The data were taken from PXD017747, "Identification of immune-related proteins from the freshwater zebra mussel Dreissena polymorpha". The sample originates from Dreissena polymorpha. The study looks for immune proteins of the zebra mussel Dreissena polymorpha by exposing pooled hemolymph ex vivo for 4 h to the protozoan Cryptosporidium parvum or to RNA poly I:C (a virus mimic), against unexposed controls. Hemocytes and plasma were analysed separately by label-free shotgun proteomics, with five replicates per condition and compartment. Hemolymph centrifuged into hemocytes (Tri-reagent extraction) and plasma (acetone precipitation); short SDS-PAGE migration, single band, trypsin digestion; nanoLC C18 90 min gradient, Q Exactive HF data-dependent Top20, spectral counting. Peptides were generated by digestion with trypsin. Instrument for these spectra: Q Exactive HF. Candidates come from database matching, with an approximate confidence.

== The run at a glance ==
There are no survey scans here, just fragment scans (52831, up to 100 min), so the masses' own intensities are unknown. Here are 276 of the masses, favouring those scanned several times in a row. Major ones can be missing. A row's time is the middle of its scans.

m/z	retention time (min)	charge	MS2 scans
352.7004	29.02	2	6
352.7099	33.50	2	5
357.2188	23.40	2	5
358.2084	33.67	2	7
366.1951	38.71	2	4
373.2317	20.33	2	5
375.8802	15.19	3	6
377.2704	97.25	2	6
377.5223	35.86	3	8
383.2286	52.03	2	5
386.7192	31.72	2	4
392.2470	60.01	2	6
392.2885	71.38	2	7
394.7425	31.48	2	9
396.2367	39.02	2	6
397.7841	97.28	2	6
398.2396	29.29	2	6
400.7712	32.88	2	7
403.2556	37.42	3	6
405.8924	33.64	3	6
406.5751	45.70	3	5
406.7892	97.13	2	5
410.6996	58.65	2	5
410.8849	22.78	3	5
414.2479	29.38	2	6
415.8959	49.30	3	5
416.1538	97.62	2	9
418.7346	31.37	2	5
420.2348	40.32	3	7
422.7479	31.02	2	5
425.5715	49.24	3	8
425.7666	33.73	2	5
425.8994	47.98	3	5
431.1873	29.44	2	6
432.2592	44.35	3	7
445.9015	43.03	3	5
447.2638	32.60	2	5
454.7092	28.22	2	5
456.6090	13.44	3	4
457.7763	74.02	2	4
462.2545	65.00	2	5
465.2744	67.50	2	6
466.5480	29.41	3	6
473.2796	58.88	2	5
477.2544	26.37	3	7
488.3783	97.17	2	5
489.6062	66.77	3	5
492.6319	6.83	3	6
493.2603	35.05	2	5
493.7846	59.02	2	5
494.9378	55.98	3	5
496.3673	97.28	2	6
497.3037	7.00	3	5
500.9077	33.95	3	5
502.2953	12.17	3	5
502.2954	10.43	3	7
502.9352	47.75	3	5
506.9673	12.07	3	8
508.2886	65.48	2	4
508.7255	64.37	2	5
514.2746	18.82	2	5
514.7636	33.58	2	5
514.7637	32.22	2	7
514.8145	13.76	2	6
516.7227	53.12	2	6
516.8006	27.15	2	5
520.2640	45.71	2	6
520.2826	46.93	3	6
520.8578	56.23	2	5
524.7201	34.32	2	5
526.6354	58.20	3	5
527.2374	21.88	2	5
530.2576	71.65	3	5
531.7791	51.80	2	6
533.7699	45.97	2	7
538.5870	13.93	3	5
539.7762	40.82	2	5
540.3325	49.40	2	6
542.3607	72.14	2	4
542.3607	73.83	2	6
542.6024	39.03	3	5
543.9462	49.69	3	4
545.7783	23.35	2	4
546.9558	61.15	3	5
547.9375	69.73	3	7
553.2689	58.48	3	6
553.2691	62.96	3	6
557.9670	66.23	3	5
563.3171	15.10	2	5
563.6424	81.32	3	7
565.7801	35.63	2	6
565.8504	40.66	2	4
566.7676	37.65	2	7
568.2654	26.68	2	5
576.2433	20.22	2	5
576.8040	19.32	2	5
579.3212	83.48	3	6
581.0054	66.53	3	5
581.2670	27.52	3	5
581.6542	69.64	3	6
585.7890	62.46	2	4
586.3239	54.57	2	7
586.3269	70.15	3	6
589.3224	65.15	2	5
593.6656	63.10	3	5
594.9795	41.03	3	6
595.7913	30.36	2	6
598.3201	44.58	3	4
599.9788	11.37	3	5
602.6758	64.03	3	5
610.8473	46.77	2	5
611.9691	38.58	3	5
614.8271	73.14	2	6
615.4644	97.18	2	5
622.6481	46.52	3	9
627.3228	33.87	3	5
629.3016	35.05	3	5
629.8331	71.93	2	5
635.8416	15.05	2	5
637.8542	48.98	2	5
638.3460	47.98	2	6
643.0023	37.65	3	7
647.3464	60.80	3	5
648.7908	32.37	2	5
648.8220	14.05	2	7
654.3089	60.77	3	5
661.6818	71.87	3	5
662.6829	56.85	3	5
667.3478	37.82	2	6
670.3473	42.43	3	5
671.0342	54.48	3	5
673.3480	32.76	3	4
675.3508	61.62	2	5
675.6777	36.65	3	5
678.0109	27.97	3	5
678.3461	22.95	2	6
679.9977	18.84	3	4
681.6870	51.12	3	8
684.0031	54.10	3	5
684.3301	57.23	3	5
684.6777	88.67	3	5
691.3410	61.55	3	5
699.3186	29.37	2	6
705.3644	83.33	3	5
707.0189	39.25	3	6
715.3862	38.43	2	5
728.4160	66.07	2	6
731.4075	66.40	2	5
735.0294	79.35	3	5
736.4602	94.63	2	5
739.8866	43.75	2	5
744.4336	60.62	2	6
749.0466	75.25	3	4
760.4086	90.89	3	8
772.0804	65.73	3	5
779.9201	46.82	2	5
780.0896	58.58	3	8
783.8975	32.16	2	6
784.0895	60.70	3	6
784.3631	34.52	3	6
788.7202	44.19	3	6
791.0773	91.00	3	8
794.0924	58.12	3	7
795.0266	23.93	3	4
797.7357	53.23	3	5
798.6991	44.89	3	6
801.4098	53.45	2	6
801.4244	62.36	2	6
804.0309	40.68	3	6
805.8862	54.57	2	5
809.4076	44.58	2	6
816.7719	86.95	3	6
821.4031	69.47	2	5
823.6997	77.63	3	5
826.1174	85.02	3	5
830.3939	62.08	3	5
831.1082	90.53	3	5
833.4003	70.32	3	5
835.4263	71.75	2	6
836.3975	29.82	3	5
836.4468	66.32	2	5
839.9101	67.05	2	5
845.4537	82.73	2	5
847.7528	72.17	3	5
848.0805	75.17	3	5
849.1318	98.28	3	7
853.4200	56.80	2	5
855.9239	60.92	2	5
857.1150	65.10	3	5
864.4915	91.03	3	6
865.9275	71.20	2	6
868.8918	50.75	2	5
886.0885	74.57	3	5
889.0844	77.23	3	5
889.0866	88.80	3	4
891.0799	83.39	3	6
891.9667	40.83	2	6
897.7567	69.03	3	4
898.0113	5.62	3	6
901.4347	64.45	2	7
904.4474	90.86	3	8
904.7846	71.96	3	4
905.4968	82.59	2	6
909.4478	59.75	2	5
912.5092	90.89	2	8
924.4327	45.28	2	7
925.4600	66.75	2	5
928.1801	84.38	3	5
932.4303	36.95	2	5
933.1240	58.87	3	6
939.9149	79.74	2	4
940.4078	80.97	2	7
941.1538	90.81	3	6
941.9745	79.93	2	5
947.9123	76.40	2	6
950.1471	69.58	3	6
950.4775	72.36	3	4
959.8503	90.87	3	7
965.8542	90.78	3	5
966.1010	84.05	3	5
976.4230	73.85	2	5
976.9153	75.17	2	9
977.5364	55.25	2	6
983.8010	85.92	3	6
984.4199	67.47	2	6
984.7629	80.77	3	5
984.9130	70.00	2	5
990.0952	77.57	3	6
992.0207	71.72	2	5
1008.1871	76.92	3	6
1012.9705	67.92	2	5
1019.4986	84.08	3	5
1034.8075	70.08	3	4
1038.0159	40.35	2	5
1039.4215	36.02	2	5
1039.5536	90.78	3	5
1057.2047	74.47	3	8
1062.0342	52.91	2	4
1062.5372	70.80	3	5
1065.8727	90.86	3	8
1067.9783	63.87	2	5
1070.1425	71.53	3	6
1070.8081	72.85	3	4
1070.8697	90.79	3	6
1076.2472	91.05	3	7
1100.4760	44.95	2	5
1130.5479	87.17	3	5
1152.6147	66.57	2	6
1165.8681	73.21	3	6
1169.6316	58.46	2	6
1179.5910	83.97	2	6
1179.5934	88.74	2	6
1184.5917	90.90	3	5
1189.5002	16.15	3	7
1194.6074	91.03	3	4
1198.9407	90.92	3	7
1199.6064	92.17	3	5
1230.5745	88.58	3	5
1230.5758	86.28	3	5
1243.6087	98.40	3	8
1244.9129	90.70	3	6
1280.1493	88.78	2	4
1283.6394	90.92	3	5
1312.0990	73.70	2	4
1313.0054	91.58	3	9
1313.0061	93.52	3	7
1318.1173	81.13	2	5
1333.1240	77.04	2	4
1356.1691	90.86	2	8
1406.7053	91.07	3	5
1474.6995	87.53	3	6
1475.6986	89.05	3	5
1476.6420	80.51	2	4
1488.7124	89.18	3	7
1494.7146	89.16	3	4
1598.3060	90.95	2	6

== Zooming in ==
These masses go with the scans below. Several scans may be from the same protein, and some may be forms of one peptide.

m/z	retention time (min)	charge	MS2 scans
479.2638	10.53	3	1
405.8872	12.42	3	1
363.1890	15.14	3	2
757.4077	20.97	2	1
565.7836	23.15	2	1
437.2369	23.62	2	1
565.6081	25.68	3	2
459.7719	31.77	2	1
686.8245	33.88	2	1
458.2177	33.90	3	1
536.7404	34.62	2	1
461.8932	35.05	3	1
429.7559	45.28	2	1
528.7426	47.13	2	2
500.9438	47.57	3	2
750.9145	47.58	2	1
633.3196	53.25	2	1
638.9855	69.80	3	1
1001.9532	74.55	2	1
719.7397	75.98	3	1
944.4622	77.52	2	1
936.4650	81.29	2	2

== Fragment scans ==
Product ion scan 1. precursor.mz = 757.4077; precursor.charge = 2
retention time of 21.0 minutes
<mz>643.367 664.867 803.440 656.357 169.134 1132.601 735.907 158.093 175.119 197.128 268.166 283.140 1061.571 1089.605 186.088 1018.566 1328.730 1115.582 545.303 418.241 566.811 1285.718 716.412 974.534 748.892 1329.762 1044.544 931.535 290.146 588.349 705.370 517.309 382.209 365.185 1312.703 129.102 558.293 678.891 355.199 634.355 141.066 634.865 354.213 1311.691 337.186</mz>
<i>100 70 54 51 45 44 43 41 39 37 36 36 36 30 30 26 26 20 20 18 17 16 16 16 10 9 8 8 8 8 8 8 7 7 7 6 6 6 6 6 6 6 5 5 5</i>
Peaks accounted for: 158.093 [a2+]; 169.134 [int PV-CO]; 175.119 [y1+]; 186.088 [b2+]; 197.128 [int PV]; 268.166 [int APV]; 283.140 [b3+]; 290.146 [y2+]; 354.213 [a4+]; 355.199 [int PVAS]; 365.185 [b4-NH3+]; 382.209 [b4+]; 418.241 [y3+]; 517.309 [y4+]; 558.293 [y10-NH3++]; 566.811 [y10++]; 588.349 [y5+]; 656.357 [y12-NH3++]; 664.867 [y12++]; 716.412 [y6+]; 748.892 [parent-NH3++]; 803.440 [y7+]; 974.534 [y8+]; 1044.544 [y9-NH3+]; 1061.571 [y9+]; 1115.582 [y10-NH3+]; 1132.601 [y10+]; 1311.691 [y12-NH3+]; 1312.703 [y12-NH3+ isotope]; 1328.730 [y12+]
Match: NAPVASK[Carbamyl]SQAVKDR
Conf.: fairly high

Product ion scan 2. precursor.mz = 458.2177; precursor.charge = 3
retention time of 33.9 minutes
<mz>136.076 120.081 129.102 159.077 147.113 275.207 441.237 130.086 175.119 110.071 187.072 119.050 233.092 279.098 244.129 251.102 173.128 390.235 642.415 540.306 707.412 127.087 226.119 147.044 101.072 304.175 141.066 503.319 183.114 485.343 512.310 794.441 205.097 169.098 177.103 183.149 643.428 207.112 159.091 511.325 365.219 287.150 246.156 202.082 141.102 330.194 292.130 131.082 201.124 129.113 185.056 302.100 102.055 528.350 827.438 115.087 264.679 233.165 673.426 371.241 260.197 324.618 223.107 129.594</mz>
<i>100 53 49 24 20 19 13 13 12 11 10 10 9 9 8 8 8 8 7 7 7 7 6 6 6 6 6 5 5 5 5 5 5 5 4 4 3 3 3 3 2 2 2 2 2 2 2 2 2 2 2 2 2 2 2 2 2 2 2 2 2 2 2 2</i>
Peaks accounted for: 120.081 [Imm-F]; 129.102 [y1-H2O+]; 129.594 [y2-NH3++]; 130.086 [y1-NH3+]; 136.076 [Imm-Y]; 147.113 [y1+]; 159.077 [int DA-CO]; 177.103 [int GF-CO]; 187.072 [int DA]; 202.082 [int NS]; 205.097 [int GF]; 244.129 [int DK]; 251.102 [a2+]; 275.207 [y2+]; 279.098 [b2+]; 292.130 [int SGF]; 302.100 [int DAD]; 390.235 [y3+]; 503.319 [y4+]; 707.412 [y6+]; 794.441 [y7+]
Match: YDADNSGFLDKK
Conf.: high

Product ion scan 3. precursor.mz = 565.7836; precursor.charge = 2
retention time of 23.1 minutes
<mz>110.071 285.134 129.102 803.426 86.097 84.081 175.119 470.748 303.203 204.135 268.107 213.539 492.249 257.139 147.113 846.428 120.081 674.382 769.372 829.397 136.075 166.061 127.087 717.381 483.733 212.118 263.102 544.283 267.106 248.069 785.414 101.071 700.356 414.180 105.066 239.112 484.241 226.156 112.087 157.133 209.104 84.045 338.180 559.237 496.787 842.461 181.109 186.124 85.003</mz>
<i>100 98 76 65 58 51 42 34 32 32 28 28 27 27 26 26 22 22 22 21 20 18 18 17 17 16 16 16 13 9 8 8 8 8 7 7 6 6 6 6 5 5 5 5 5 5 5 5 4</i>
Peaks accounted for: 84.045 [Imm-E-H2O]; 86.097 [Imm-L/I]; 110.071 [Imm-H]; 112.087 [Imm-R-NH3]; 120.081 [Imm-F]; 175.119 [y1+]; 239.112 [int HE-CO]; 257.139 [a2+]; 267.106 [int HE]; 285.134 [b2+]; 414.180 [b3+]; 483.733 [y7-NH3++]; 492.249 [y7++]; 700.356 [y5-NH3+]; 717.381 [y5+]; 829.397 [y6-NH3+]; 846.428 [y6+]
Match: FHEEEIK[Carbamyl]R
Conf.: fairly high

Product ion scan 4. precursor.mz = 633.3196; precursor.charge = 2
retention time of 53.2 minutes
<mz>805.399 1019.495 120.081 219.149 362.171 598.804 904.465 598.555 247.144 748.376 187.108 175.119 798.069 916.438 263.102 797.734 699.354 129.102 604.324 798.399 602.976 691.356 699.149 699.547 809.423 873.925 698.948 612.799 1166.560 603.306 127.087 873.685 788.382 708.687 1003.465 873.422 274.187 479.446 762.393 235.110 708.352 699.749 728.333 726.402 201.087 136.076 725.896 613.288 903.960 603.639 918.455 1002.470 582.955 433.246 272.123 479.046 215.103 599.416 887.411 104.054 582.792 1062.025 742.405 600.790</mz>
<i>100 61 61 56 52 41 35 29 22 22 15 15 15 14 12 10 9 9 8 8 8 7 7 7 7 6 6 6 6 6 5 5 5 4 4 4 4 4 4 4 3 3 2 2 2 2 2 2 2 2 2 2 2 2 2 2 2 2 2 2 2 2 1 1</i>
Peaks accounted for: 120.081 [Imm-F]; 175.119 [y1+]; 187.108 [int DV-CO]; 215.103 [int DV]; 219.149 [a2+]; 235.110 [int FD-CO]; 247.144 [b2+]; 263.102 [int FD]; 272.123 [int DVG]; 274.187 [y2+]; 362.171 [b3+]; 604.324 [y5+]; 691.356 [y6+]; 748.376 [y7+]; 805.399 [y8+]; 904.465 [y9+]; 1002.470 [y10-NH3+]; 1019.495 [y10+]; 1166.560 [y11+]
Match: VFDVGGSGC[Carbamidomethyl]IVR
Conf.: high

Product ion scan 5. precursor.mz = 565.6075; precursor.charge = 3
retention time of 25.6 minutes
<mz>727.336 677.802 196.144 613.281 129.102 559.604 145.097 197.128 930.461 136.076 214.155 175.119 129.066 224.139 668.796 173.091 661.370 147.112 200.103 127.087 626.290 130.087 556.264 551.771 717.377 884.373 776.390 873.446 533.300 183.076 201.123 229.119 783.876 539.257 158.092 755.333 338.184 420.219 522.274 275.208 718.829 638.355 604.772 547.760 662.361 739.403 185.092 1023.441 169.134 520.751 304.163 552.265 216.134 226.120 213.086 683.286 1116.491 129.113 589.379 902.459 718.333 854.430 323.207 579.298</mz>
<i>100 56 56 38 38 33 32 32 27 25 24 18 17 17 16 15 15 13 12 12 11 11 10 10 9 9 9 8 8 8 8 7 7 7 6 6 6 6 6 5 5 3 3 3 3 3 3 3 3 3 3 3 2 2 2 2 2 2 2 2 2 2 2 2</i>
Peaks accounted for: 129.113 [Imm-R]; 136.076 [Imm-Y]; 158.092 [y1-NH3+]; 175.119 [y1+]; 201.123 [int VE-CO]; 214.155 [a2+]; 224.139 [b2-H2O+]; 229.119 [int VE]; 323.207 [b3-H2O+]; 338.184 [y2+]; 539.257 [y4+]; 556.264 [y9++]; 559.604 [parent-H2O+++]; 604.772 [y10-NH3++]; 613.281 [y10++]; 626.290 [y5+]; 668.796 [y11-H2O++]; 677.802 [y11++]; 718.333 [y12-H2O++]; 718.829 [y12-NH3++]; 727.336 [y12++]; 755.333 [y6+]; 783.876 [y13++]; 884.373 [y7+]; 1023.441 [y8-NH3+]
Match: QIVENAREESSNYR
Conf.: high

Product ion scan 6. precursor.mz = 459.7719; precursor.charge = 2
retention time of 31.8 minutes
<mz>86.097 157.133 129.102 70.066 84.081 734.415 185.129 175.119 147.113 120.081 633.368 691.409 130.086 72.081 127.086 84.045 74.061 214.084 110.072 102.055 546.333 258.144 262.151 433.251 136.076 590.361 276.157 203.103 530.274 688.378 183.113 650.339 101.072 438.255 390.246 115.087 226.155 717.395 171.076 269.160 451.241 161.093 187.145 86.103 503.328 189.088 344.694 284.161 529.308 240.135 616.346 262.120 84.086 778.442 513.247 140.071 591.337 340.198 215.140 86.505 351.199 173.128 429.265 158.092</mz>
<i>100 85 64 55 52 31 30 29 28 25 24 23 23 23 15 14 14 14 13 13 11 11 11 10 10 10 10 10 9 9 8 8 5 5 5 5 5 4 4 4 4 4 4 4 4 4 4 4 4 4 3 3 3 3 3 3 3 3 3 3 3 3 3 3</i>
Peaks accounted for: 74.061 [Imm-T]; 86.097 [Imm-L/I]; 157.133 [a2+]; 158.092 [y1-NH3+]; 175.119 [y1+]; 185.129 [b2+]; 262.151 [y2+]; 433.251 [y3+]; 529.308 [y4-NH3+]; 546.333 [y4+]; 616.346 [y5-NH3+]; 633.368 [y5+]; 717.395 [y6-NH3+]; 734.415 [y6+]
Match: ALTSLK[Carbamyl]SR
Conf.: fairly high

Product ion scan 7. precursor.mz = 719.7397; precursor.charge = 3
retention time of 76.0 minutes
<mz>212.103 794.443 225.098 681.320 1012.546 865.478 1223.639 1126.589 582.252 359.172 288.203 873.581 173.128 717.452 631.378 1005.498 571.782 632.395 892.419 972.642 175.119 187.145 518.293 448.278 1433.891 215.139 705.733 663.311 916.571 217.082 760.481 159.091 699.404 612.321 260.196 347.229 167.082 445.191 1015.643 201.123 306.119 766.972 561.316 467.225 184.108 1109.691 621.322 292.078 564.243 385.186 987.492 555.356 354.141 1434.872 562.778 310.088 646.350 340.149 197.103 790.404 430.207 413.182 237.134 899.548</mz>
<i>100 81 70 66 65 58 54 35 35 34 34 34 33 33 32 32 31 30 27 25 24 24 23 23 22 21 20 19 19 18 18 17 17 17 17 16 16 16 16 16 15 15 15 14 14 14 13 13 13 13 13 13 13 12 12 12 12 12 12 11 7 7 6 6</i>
Peaks accounted for: 197.103 [a2+]; 225.098 [b2+]; 260.196 [y2+]; 347.229 [y3+]; 354.141 [b3+]; 445.191 [int SEID]; 448.278 [y4+]; 467.225 [b4+]; 561.316 [int PNLHV]; 562.778 [b10-H2O++]; 564.243 [b5-H2O+]; 571.782 [b10++]; 582.252 [b5+]; 621.322 [b11++]; 632.395 [y6+]; 663.311 [b6-H2O+]; 681.320 [b6+]; 892.419 [b8+]; 899.548 [y8-NH3+]; 916.571 [y8+]; 987.492 [b9-H2O+]; 1005.498 [b9+]; 1015.643 [y9+]
Match: HSEIDVPNLHVIK[Carbamyl]ALTSLK
Conf.: low

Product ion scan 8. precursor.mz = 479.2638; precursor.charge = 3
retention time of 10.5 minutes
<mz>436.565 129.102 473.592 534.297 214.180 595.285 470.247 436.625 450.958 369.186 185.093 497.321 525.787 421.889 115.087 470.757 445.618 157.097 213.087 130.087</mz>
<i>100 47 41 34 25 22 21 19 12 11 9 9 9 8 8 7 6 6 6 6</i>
Peaks accounted for: 129.102 [y1-H2O+]; 130.087 [y1-NH3+]; 185.093 [a2+]; 213.087 [b2+]; 369.186 [b3+]; 473.592 [parent-NH3+++]; 497.321 [y4+]; 525.787 [y9-NH3++]; 534.297 [y9++]; 595.285 [b5+]
Match: [Gln->pyro-Glu]-QTRPETSRPRPK
Conf.: fairly high

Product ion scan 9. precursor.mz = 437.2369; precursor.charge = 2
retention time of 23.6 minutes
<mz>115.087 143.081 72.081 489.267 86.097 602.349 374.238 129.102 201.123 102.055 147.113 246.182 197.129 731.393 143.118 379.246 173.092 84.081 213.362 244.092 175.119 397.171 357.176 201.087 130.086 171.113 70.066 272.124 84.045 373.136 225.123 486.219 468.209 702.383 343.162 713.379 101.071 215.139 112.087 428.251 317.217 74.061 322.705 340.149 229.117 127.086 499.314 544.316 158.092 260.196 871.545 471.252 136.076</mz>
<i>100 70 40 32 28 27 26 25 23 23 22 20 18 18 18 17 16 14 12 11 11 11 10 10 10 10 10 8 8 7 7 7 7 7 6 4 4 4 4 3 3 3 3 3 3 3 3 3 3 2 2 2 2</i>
Peaks accounted for: 72.081 [Imm-V]; 84.045 [Imm-E-H2O]; 84.081 [Imm-K-NH3]; 86.097 [Imm-L/I]; 102.055 [Imm-E]; 115.087 [a2+]; 129.102 [y1-H2O+]; 130.086 [y1-NH3+]; 143.081 [b2+]; 143.118 [int AV-CO]; 147.113 [y1+]; 171.113 [int AV]; 173.092 [int AE-CO]; 201.087 [int AE]; 201.123 [int ID-CO]; 229.117 [int ID]; 244.092 [int DGA]; 246.182 [y2+]; 272.124 [b3+]; 317.217 [y3+]; 343.162 [int DGAV]; 357.176 [int IDGA]; 374.238 [y4+]; 471.252 [y5-H2O+]; 489.267 [y5+]; 602.349 [y6+]; 713.379 [y7-H2O+]; 731.393 [y7+]
Match: AAEIDGAVK
Conf.: high

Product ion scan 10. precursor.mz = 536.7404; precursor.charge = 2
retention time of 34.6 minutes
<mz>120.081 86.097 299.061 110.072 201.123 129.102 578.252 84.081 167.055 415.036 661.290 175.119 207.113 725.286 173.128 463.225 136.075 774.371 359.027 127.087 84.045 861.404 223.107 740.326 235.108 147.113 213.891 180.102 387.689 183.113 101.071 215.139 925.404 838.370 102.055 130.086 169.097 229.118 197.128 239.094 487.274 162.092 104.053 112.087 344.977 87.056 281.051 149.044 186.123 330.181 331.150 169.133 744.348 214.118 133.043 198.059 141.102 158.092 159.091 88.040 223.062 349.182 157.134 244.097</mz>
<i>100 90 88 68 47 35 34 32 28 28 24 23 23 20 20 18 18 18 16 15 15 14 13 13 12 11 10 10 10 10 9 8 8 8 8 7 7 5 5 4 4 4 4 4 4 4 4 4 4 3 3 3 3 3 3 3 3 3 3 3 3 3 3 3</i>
Peaks accounted for: 86.097 [Imm-L/I]; 87.056 [Imm-N]; 88.040 [Imm-D]; 104.053 [Imm-M]; 112.087 [Imm-R-NH3]; 120.081 [Imm-F]; 158.092 [y1-NH3+]; 175.119 [y1+]; 207.113 [a2+]; 235.108 [b2+]; 330.181 [b3-H2O+]; 349.182 [y3+]; 463.225 [y4+]; 578.252 [y5+]; 661.290 [y6-CH4SO+]; 725.286 [y6+]; 774.371 [y7-CH4SO+]; 838.370 [y7+]; 861.404 [y8-CH4SO+]; 925.404 [y8+]
Match: FSLM[Oxidation]DNSSR
Conf.: high

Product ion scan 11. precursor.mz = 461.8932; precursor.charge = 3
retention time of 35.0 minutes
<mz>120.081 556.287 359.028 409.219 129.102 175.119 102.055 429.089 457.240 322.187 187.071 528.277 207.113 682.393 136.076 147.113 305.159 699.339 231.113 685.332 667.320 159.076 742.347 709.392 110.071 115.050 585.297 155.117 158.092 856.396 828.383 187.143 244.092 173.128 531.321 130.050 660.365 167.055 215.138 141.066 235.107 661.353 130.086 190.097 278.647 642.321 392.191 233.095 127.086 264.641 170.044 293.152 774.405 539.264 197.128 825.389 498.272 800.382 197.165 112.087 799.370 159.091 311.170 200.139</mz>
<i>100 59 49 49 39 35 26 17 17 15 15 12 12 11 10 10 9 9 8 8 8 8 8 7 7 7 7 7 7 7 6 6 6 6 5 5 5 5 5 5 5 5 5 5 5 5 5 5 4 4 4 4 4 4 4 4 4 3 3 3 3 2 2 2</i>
Peaks accounted for: 102.055 [Imm-E]; 112.087 [Imm-R-NH3]; 115.050 [int GG]; 120.081 [Imm-F]; 158.092 [y1-NH3+]; 159.076 [int GE-CO]; 175.119 [y1+]; 187.071 [int GE]; 200.139 [b2+]; 207.113 [int FS-CO]; 235.107 [int FS]; 244.092 [int GGE]; 264.641 [b6++]; 278.647 [y4++]; 293.152 [b7++]; 305.159 [y2-NH3+]; 311.170 [b3-H2O+]; 322.187 [y2+]; 392.191 [y3-NH3+]; 409.219 [y3+]; 457.240 [b5+]; 528.277 [b6+]; 539.264 [y4-NH3+]; 556.287 [y4+]; 585.297 [b7+]; 642.321 [b8+]; 667.320 [y5-H2O+]; 685.332 [y5+]; 699.339 [b9+]; 742.347 [y6+]; 799.370 [y7+]; 828.383 [b10+]; 856.396 [y8+]
Match: KAEAGAGGGEFSFR
Conf.: high

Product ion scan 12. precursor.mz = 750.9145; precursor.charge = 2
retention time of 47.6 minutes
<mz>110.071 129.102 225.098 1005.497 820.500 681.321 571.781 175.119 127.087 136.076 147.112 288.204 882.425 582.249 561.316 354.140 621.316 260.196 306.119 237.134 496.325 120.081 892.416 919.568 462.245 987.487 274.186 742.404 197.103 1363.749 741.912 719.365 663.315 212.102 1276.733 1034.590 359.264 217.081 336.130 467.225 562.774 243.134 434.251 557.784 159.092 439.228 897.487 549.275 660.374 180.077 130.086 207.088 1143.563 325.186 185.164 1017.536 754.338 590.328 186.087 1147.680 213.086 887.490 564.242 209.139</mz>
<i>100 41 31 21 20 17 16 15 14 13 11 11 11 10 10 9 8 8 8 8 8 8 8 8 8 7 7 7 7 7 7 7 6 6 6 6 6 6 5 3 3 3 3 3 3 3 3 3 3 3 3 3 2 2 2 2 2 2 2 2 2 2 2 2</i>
Peaks accounted for: 110.071 [Imm-H]; 129.102 [y1-H2O+]; 130.086 [y1-NH3+]; 147.112 [y1+]; 197.103 [a2+]; 207.088 [b2-H2O+]; 209.139 [int HV-CO]; 212.102 [int PN]; 217.081 [int SE]; 225.098 [b2+]; 237.134 [int HV]; 243.134 [int EI]; 260.196 [y2+]; 325.186 [int PNL]; 336.130 [b3-H2O+]; 354.140 [b3+]; 359.264 [y3+]; 439.228 [a4+]; 462.245 [int PNLH]; 467.225 [b4+]; 496.325 [y4+]; 561.316 [int PNLHV]; 562.774 [b10-H2O++]; 564.242 [b5-H2O+]; 571.781 [b10++]; 582.249 [b5+]; 621.316 [b11++]; 663.315 [b6-H2O+]; 681.321 [b6+]; 741.912 [parent-H2O++]; 742.404 [parent-NH3++]; 820.500 [y7+]; 892.416 [b8+]; 919.568 [y8+]; 987.487 [b9-H2O+]; 1005.497 [b9+]; 1034.590 [y9+]; 1147.680 [y10+]; 1276.733 [y11+]; 1363.749 [y12+]
Match: HSEIDVPNLHVIK
Conf.: high

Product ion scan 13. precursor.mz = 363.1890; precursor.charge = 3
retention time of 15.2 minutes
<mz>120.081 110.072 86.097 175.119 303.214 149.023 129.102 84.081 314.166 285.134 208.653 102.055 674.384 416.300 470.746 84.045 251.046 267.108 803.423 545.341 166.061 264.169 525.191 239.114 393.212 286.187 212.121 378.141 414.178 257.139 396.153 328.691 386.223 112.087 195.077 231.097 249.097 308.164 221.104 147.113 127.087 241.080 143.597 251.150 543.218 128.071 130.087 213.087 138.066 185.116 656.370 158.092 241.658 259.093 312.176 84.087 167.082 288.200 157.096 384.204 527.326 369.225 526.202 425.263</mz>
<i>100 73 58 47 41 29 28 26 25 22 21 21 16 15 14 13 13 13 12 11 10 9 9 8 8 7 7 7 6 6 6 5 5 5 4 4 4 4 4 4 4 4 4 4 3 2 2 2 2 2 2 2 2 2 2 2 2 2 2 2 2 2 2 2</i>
Against scan 3, the neutral mass is about 43.01 Da lighter. Shared peaks include scan 3's b2+, b3+ and y1+. Shifted by that mass, divided by the ion's charge: that scan's y5+ to 674.384, y6+ to 803.423, y7++ to 470.746.
Peaks accounted for: 84.045 [Imm-E-H2O]; 84.081 [Imm-K-NH3]; 86.097 [Imm-L/I]; 102.055 [Imm-E]; 110.072 [Imm-H]; 112.087 [Imm-R-NH3]; 120.081 [Imm-F]; 143.597 [y2-NH3++]; 158.092 [y1-NH3+]; 175.119 [y1+]; 208.653 [y3++]; 231.097 [int EE-CO]; 239.114 [int HE-CO]; 241.080 [int EE-H2O]; 249.097 [int HE-H2O]; 257.139 [a2+]; 259.093 [int EE]; 264.169 [y4-H2O++]; 267.108 [int HE]; 285.134 [b2+]; 286.187 [y2-NH3+]; 303.214 [y2+]; 314.166 [y7+++]; 328.691 [y5-H2O++]; 378.141 [int HEE-H2O]; 393.212 [y6-H2O++]; 396.153 [int HEE]; 414.178 [b3+]; 416.300 [y3+]; 470.746 [y7++]; 525.191 [int HEEE]; 527.326 [y4-H2O+]; 543.218 [b4+]; 545.341 [y4+]; 656.370 [y5-H2O+]; 674.384 [y5+]; 803.423 [y6+]
Match: FHEEEIKR
Conf.: high

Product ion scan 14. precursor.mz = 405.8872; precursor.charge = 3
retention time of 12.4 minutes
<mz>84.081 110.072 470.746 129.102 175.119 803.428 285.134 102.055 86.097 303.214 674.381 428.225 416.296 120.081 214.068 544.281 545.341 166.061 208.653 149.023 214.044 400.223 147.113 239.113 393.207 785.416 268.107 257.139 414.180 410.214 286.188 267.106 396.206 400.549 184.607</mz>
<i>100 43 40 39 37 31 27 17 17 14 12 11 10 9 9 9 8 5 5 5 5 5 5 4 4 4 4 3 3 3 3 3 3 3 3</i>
Compared with scan 13, this peptide measures about 128.09 Da heavier. The peaks in common include scan 13's y1+, y2+, y3+, y3++, y4+, y5+, y6+ and y7++.
Peaks accounted for: 84.081 [Imm-K-NH3]; 86.097 [Imm-L/I]; 102.055 [Imm-E]; 110.072 [Imm-H]; 120.081 [Imm-F]; 175.119 [y1+]; 208.653 [y3++]; 257.139 [int FH-CO]; 285.134 [int FH]; 286.188 [y2-NH3+]; 303.214 [y2+]; 393.207 [y6-H2O++]; 396.206 [b3-NH3+]; 414.180 [int FHE]; 416.296 [y3+]; 470.746 [y7++]; 544.281 [y8++]; 545.341 [y4+]; 674.381 [y5+]; 785.416 [y6-H2O+]; 803.428 [y6+]
Match: KFHEEEIKR
Conf.: high

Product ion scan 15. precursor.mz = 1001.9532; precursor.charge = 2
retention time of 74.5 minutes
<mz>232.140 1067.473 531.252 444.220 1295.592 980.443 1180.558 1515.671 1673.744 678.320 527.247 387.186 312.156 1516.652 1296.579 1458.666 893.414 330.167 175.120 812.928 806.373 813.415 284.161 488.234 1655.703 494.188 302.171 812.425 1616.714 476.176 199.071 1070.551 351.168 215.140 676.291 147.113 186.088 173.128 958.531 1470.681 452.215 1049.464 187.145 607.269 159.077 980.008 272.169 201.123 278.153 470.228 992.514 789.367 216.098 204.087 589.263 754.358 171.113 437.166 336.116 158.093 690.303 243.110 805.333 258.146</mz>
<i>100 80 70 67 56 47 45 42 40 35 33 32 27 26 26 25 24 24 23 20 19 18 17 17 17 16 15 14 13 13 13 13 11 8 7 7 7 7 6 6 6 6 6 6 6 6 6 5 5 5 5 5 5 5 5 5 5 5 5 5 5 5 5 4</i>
Peaks accounted for: 158.093 [y1-NH3+]; 159.077 [int GT]; 171.113 [int IG]; 173.128 [int SI-CO]; 175.120 [y1+]; 199.071 [b2-H2O+]; 201.123 [int SI]; 216.098 [int SQ]; 232.140 [y2+]; 258.146 [int SIG]; 302.171 [a3+]; 312.156 [b3-H2O+]; 330.167 [b3+]; 336.116 [int GYD]; 387.186 [b4+]; 437.166 [int TGYD]; 444.220 [y4+]; 470.228 [b5-H2O+]; 488.234 [b5+]; 527.247 [b6-H2O+]; 531.252 [y5+]; 678.320 [y6+]; 690.303 [b7-H2O+]; 805.333 [b8-H2O+]; 806.373 [y7+]; 893.414 [y8+]; 980.443 [y9+]; 1049.464 [y10-H2O+]; 1067.473 [y10+]; 1180.558 [y11+]; 1295.592 [y12+]; 1458.666 [y13+]; 1515.671 [y14+]; 1616.714 [y15+]; 1673.744 [y16+]
Match: [Acetyl]-SSIGTGYDLSSSQFSPDGR
Conf.: high

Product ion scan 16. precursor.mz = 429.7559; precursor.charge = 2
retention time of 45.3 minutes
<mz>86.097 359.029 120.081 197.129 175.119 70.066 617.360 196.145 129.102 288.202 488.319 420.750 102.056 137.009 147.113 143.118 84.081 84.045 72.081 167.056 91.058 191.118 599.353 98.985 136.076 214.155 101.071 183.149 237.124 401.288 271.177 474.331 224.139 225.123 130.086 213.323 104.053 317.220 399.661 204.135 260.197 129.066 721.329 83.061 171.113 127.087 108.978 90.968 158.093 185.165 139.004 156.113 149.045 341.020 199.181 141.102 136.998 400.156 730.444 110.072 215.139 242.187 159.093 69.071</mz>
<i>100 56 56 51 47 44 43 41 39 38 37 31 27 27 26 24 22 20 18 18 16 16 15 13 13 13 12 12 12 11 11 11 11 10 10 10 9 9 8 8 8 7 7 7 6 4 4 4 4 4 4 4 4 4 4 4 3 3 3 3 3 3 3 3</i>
Peaks accounted for: 84.045 [Imm-E-H2O]; 86.097 [Imm-L/I]; 101.071 [a1+]; 102.056 [Imm-E]; 158.093 [y1-NH3+]; 175.119 [y1+]; 214.155 [a2+]; 224.139 [b2-H2O+]; 225.123 [b2-NH3+]; 271.177 [y2-NH3+]; 288.202 [y2+]; 401.288 [y3+]; 420.750 [parent-H2O++]; 488.319 [y4+]; 599.353 [y5-H2O+]; 617.360 [y5+]; 730.444 [y6+]
Match: QLESLIR
Conf.: fairly high

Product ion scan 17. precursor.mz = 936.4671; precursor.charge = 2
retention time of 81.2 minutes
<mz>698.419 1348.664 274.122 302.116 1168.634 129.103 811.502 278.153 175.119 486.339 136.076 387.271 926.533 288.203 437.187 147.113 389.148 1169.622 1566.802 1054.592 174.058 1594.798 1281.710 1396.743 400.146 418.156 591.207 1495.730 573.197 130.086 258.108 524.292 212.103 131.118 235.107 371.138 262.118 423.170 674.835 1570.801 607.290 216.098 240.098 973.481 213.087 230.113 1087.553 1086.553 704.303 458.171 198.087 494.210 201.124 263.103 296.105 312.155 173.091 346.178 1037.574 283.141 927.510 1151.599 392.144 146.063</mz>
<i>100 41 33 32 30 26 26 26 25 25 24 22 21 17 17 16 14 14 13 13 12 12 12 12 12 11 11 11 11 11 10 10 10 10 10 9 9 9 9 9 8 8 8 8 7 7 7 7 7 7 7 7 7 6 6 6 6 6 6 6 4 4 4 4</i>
Peaks accounted for: 146.063 [a1+]; 174.058 [b1+]; 175.119 [y1+]; 198.087 [int QS-H2O]; 213.087 [int PD]; 216.098 [int QS]; 274.122 [a2+]; 288.203 [y2+]; 302.116 [b2+]; 312.155 [int PDV]; 371.138 [b3-H2O+]; 387.271 [y3+]; 389.148 [b3+]; 418.156 [int QSSD]; 458.171 [b4-H2O+]; 486.339 [y4+]; 573.197 [b5-H2O+]; 591.207 [b5+]; 698.419 [y6+]; 811.502 [y7+]; 926.533 [y8+]; 1054.592 [y9+]; 1151.599 [y10-NH3+]; 1168.634 [y10+]; 1281.710 [y11+]; 1396.743 [y12+]; 1570.801 [y14+]
Match: [Acetyl]-MQSSDLNQDIPDVVIR
Conf.: high

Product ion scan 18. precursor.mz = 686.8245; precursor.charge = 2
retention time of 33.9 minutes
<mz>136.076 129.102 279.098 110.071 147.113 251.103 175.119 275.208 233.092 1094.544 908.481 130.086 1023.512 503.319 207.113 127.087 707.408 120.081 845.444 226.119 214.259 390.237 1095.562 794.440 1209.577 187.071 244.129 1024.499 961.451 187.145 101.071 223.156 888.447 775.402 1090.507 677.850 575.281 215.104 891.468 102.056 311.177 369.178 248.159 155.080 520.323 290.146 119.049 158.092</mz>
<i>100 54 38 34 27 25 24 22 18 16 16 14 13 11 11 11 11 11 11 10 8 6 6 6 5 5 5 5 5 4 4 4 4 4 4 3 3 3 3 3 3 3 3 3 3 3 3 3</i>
The same neutral mass as scan 2, at another charge and at about the same time. The peaks in common include scan 2's b2+, y1+, y2+, y3+, y4+, y6+ and y7+.
Peaks accounted for: 120.081 [Imm-F]; 129.102 [y1-H2O+]; 130.086 [y1-NH3+]; 136.076 [Imm-Y]; 147.113 [y1+]; 187.071 [int DA]; 244.129 [int DK]; 251.103 [a2+]; 275.208 [y2+]; 279.098 [b2+]; 390.237 [y3+]; 503.319 [y4+]; 707.408 [y6+]; 794.440 [y7+]; 908.481 [y8+]; 1023.512 [y9+]; 1094.544 [y10+]; 1209.577 [y11+]
Match: YDADNSGFLDKK
Conf.: high

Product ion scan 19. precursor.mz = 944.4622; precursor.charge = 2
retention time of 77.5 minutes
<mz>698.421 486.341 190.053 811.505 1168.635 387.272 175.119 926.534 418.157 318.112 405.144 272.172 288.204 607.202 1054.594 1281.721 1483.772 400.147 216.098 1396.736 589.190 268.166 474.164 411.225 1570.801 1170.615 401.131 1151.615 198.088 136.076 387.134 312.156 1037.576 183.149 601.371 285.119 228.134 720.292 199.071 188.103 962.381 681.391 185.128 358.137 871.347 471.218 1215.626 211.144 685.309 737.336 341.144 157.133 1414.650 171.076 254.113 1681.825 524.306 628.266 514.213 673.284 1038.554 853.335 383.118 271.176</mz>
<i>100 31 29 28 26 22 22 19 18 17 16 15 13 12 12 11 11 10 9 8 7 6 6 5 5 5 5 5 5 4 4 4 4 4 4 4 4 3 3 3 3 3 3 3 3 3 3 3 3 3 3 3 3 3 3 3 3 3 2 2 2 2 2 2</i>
Against scan 17, this peptide measures about 15.99 Da heavier. Recurring here: scan 17's y6+, y7+, y8+, y9+, y10+, y11+, y12+ and y14+. Shifted by that mass: that scan's b1+ to 190.053, b2+ to 318.112, b3+ to 405.144, b5+ to 607.202.
Peaks accounted for: 175.119 [y1+]; 183.149 [int IP-CO]; 188.103 [int QS-CO]; 190.053 [b1+]; 198.088 [int QS-H2O]; 211.144 [int IP]; 216.098 [int QS]; 228.134 [int LN]; 254.113 [b2-CH4SO+]; 271.176 [y2-NH3+]; 288.204 [y2+]; 312.156 [int PDV]; 318.112 [b2+]; 341.144 [b3-CH4SO+]; 358.137 [int NQD]; 387.134 [b3-H2O+]; 387.272 [y3+]; 405.144 [b3+]; 411.225 [int PDVV]; 418.157 [int QSSD]; 471.218 [int DLNQ]; 474.164 [b4-H2O+]; 486.341 [y4+]; 524.306 [int PDVVI]; 589.190 [b5-H2O+]; 601.371 [y5+]; 607.202 [b5+]; 681.391 [y6-NH3+]; 698.421 [y6+]; 720.292 [b6+]; 811.505 [y7+]; 926.534 [y8+]; 962.381 [b8+]; 1054.594 [y9+]; 1151.615 [y10-NH3+]; 1168.635 [y10+]; 1281.721 [y11+]; 1396.736 [y12+]; 1483.772 [y13+]; 1570.801 [y14+]; 1681.825 [y15-NH3+]
Match: [Acetyl]-M[Oxidation]QSSDLNQDIPDVVIR
Conf.: high

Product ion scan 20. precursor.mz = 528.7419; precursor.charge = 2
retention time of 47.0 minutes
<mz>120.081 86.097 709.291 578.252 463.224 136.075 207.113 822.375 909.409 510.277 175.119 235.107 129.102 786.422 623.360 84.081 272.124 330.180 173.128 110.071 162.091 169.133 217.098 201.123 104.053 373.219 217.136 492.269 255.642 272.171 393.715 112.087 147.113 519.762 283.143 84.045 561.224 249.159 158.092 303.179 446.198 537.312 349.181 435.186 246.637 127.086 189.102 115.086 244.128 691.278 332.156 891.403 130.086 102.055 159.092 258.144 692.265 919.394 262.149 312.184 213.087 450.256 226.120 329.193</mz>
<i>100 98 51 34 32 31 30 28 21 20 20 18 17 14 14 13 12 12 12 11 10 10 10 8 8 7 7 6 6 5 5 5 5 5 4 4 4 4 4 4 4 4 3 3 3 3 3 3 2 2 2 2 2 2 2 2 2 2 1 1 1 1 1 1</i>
Against scan 10, this peptide measures about 16.00 Da lighter. The peaks in common include that scan's b2+, y1+, y3+, y4+ and y5+. Moved by the same mass: scan 10's y6+ to 709.291, y7+ to 822.375, y8+ to 909.409.
Peaks accounted for: 86.097 [Imm-L/I]; 104.053 [Imm-M]; 112.087 [Imm-R-NH3]; 120.081 [Imm-F]; 158.092 [y1-NH3+]; 173.128 [int SL-CO]; 175.119 [y1+]; 201.123 [int SL]; 207.113 [a2+]; 217.098 [b2-H2O+]; 235.107 [b2+]; 262.149 [y2+]; 330.180 [b3-H2O+]; 332.156 [y3-NH3+]; 349.181 [y3+]; 446.198 [y4-NH3+]; 463.224 [y4+]; 561.224 [y5-NH3+]; 578.252 [y5+]; 691.278 [b6-NH3+]; 692.265 [y6-NH3+]; 709.291 [y6+]; 822.375 [y7+]; 891.403 [y8-H2O+]; 909.409 [y8+]
Match: FSLMDNSSR
Conf.: high

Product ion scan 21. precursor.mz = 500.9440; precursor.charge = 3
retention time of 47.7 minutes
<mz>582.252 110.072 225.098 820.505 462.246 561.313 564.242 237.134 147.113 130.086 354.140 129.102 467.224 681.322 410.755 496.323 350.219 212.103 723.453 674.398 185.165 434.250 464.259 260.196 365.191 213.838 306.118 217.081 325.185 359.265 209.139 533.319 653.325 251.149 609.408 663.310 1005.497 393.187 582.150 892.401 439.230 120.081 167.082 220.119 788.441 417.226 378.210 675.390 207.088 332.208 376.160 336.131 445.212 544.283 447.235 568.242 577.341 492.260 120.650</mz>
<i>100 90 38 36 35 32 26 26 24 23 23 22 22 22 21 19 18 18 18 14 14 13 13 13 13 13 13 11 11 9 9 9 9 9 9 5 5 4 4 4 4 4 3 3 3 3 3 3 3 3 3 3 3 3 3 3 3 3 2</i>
Same neutral mass as scan 12, at another charge and at about the same time. Recurring here: that scan's b5+, b6+, b9+, y1+, y2+, y3+, y4+ and y7+.
Peaks accounted for: 110.072 [Imm-H]; 129.102 [y1-H2O+]; 130.086 [y1-NH3+]; 147.113 [y1+]; 207.088 [b2-H2O+]; 209.139 [int HV-CO]; 212.103 [int PN]; 217.081 [int SE]; 225.098 [b2+]; 237.134 [int HV]; 251.149 [int LH]; 260.196 [y2+]; 325.185 [int PNL]; 336.131 [b3-H2O+]; 350.219 [int LHV]; 354.140 [b3+]; 359.265 [y3+]; 365.191 [int NLH]; 410.755 [y7++]; 439.230 [a4+]; 462.246 [int PNLH]; 464.259 [int NLHV]; 467.224 [b4+]; 496.323 [y4+]; 561.313 [int PNLHV]; 564.242 [b5-H2O+]; 582.252 [b5+]; 609.408 [y5+]; 653.325 [a6+]; 663.310 [b6-H2O+]; 674.398 [int PNLHVI]; 681.322 [b6+]; 723.453 [y6+]; 820.505 [y7+]; 1005.497 [b9+]
Match: HSEIDVPNLHVIK
Conf.: high

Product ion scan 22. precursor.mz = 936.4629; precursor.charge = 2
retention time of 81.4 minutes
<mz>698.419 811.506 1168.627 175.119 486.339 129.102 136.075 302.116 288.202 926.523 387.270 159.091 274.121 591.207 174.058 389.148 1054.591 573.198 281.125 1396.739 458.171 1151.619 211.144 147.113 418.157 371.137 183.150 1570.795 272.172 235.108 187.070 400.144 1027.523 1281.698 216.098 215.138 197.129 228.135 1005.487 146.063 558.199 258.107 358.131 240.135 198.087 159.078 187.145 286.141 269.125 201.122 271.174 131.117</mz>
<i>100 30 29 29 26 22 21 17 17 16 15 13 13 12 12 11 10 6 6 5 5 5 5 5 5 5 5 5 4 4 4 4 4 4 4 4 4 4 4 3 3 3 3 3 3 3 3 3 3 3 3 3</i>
The same precursor as scan 17 and at about the same time. Shared peaks include scan 17's y4+, y6+, y7+, y8+, y9+, y10+, y12+ and y14+.
Peaks accounted for: 146.063 [a1+]; 174.058 [b1+]; 175.119 [y1+]; 183.150 [int IP-CO]; 198.087 [int QS-H2O]; 211.144 [int IP]; 216.098 [int QS]; 228.135 [int LN]; 271.174 [y2-NH3+]; 274.121 [a2+]; 288.202 [y2+]; 302.116 [b2+]; 371.137 [b3-H2O+]; 387.270 [y3+]; 389.148 [b3+]; 418.157 [int QSSD]; 458.171 [b4-H2O+]; 486.339 [y4+]; 573.198 [b5-H2O+]; 591.207 [b5+]; 698.419 [y6+]; 811.506 [y7+]; 926.523 [y8+]; 1054.591 [y9+]; 1168.627 [y10+]; 1396.739 [y12+]; 1570.795 [y14+]
Match: [Acetyl]-MQSSDLNQDIPDVVIR
Conf.: high

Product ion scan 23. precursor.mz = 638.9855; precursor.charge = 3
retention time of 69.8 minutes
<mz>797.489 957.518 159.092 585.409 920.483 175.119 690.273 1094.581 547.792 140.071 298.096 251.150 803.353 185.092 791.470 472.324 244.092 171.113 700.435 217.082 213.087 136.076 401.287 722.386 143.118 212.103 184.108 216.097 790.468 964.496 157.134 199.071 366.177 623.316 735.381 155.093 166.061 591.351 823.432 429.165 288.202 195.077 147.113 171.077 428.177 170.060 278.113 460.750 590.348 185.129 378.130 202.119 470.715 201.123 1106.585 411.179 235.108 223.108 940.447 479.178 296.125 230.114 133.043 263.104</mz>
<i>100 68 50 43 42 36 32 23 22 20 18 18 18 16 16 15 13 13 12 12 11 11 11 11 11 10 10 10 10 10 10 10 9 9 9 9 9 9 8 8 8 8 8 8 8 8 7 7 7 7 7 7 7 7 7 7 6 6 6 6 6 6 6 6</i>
Peaks accounted for: 133.043 [Imm-C(cam)]; 157.134 [int LA-CO]; 175.119 [y1+]; 185.129 [int LA]; 199.071 [int TD-H2O]; 202.119 [a2+]; 212.103 [b2-H2O+]; 213.087 [b2-NH3+]; 217.082 [int TD]; 230.114 [b2+]; 235.108 [int DF-CO]; 251.150 [int IH]; 263.104 [int DF]; 288.202 [y2+]; 298.096 [int HC[Carbamidomethyl]]; 366.177 [int DIH]; 378.130 [int DFD]; 401.287 [y3+]; 411.179 [int IHC[Carbamidomethyl]]; 428.177 [b4-H2O+]; 429.165 [b4-NH3+]; 470.715 [b8-H2O++]; 472.324 [y4+]; 479.178 [int TDFD]; 547.792 [y9++]; 585.409 [y5+]; 690.273 [b6-H2O+]; 700.435 [y6+]; 735.381 [y12++]; 797.489 [y7+]; 803.353 [b7-H2O+]; 957.518 [y8+]; 1094.581 [y9+]
Match: QTTDFDIHC[Carbamidomethyl]PDLALIR
Conf.: high

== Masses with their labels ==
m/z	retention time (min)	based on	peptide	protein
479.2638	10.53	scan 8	[Gln->pyro-Glu]-QTRPETSRPRPK	Plectin/eS10 N-terminal domain-containing protein (A0A9D4MJB4)
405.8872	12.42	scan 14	KFHEEEIKR	ATP synthase F1 subunit epsilon (A0A9D4DGW9)
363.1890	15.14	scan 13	FHEEEIKR	ATP synthase F1 subunit epsilon (A0A9D4DGW9)
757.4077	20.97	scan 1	NAPVASK[Carbamyl]SQAVKDR	Actin-related protein 2/3 complex subunit 5 (A0A9D4KEX7)
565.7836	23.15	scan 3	FHEEEIK[Carbamyl]R	ATP synthase F1 subunit epsilon (A0A9D4DGW9)
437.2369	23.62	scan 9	AAEIDGAVK	Actin-related protein 2/3 complex subunit 5 (A0A9D4KEX7)
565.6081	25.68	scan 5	QIVENAREESSNYR	Proteasome subunit alpha type (A0A9D3YB09)
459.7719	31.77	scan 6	ALTSLK[Carbamyl]SR	Plectin/eS10 N-terminal domain-containing protein (A0A9D4MJB4)
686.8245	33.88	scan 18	YDADNSGFLDKK	EF-hand domain-containing protein (A0A9D4R020)
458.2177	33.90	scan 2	YDADNSGFLDKK	EF-hand domain-containing protein (A0A9D4R020)
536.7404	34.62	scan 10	FSLM[Oxidation]DNSSR	EF-hand domain-containing protein (A0A9D4R020)
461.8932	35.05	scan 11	KAEAGAGGGEFSFR	Plectin/eS10 N-terminal domain-containing protein (A0A9D4MJB4)
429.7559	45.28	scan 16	QLESLIR	-
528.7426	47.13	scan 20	FSLMDNSSR	EF-hand domain-containing protein (A0A9D4R020)
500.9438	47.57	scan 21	HSEIDVPNLHVIK	Plectin/eS10 N-terminal domain-containing protein (A0A9D4MJB4)
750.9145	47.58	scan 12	HSEIDVPNLHVIK	Plectin/eS10 N-terminal domain-containing protein (A0A9D4MJB4)
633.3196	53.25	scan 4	VFDVGGSGC[Carbamidomethyl]IVR	Actin-related protein 2/3 complex subunit 5 (A0A9D4KEX7)
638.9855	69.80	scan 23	QTTDFDIHC[Carbamidomethyl]PDLALIR	Phosphoinositide phospholipase C (A0A9D4E3A2)
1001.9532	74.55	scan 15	[Acetyl]-SSIGTGYDLSSSQFSPDGR	Proteasome subunit alpha type (A0A9D3YB09)
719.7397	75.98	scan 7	HSEIDVPNLHVIK[Carbamyl]ALTSLK (only a guess)	Plectin/eS10 N-terminal domain-containing protein (A0A9D4MJB4), if the peptide is right
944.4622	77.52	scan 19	[Acetyl]-M[Oxidation]QSSDLNQDIPDVVIR	EF-hand domain-containing protein (A0A9D4R020)
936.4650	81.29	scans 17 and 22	[Acetyl]-MQSSDLNQDIPDVVIR	EF-hand domain-containing protein (A0A9D4R020)

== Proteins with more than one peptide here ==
- Scans 1, 4 and 9: 3 peptides of Actin-related protein 2/3 complex subunit 5 (DPMN_111795, A0A9D4KEX7). These scans cover residues 47-60, 74-82 and 118-129 of its 137 residues.
- Scans 2, 10, 17, 18, 19, 20 and 22: 3 peptides of EF-hand domain-containing protein (DPMN_092318, A0A9D4R020). These scans cover residues 1-16, 22-33 and 80-88 of its 158 residues.
- Scans 3, 13 and 14: 2 peptides of ATP synthase F1 subunit epsilon (DPMN_183080, A0A9D4DGW9). These scans cover residues 96-104 of its 127 residues.
- Scans 5 and 15: 2 peptides of Proteasome subunit alpha type (DPMN_084568, A0A9D3YB09). These scans cover residues 2-20 and 87-100 of its 255 residues.
- Scans 6, 8, 11, 12 and 21: 4 peptides of Plectin/eS10 N-terminal domain-containing protein (DPMN_001113, A0A9D4MJB4). These scans cover residues 32-52, 94-105 and 136-149 of its 177 residues. Scan 7 may belong here too.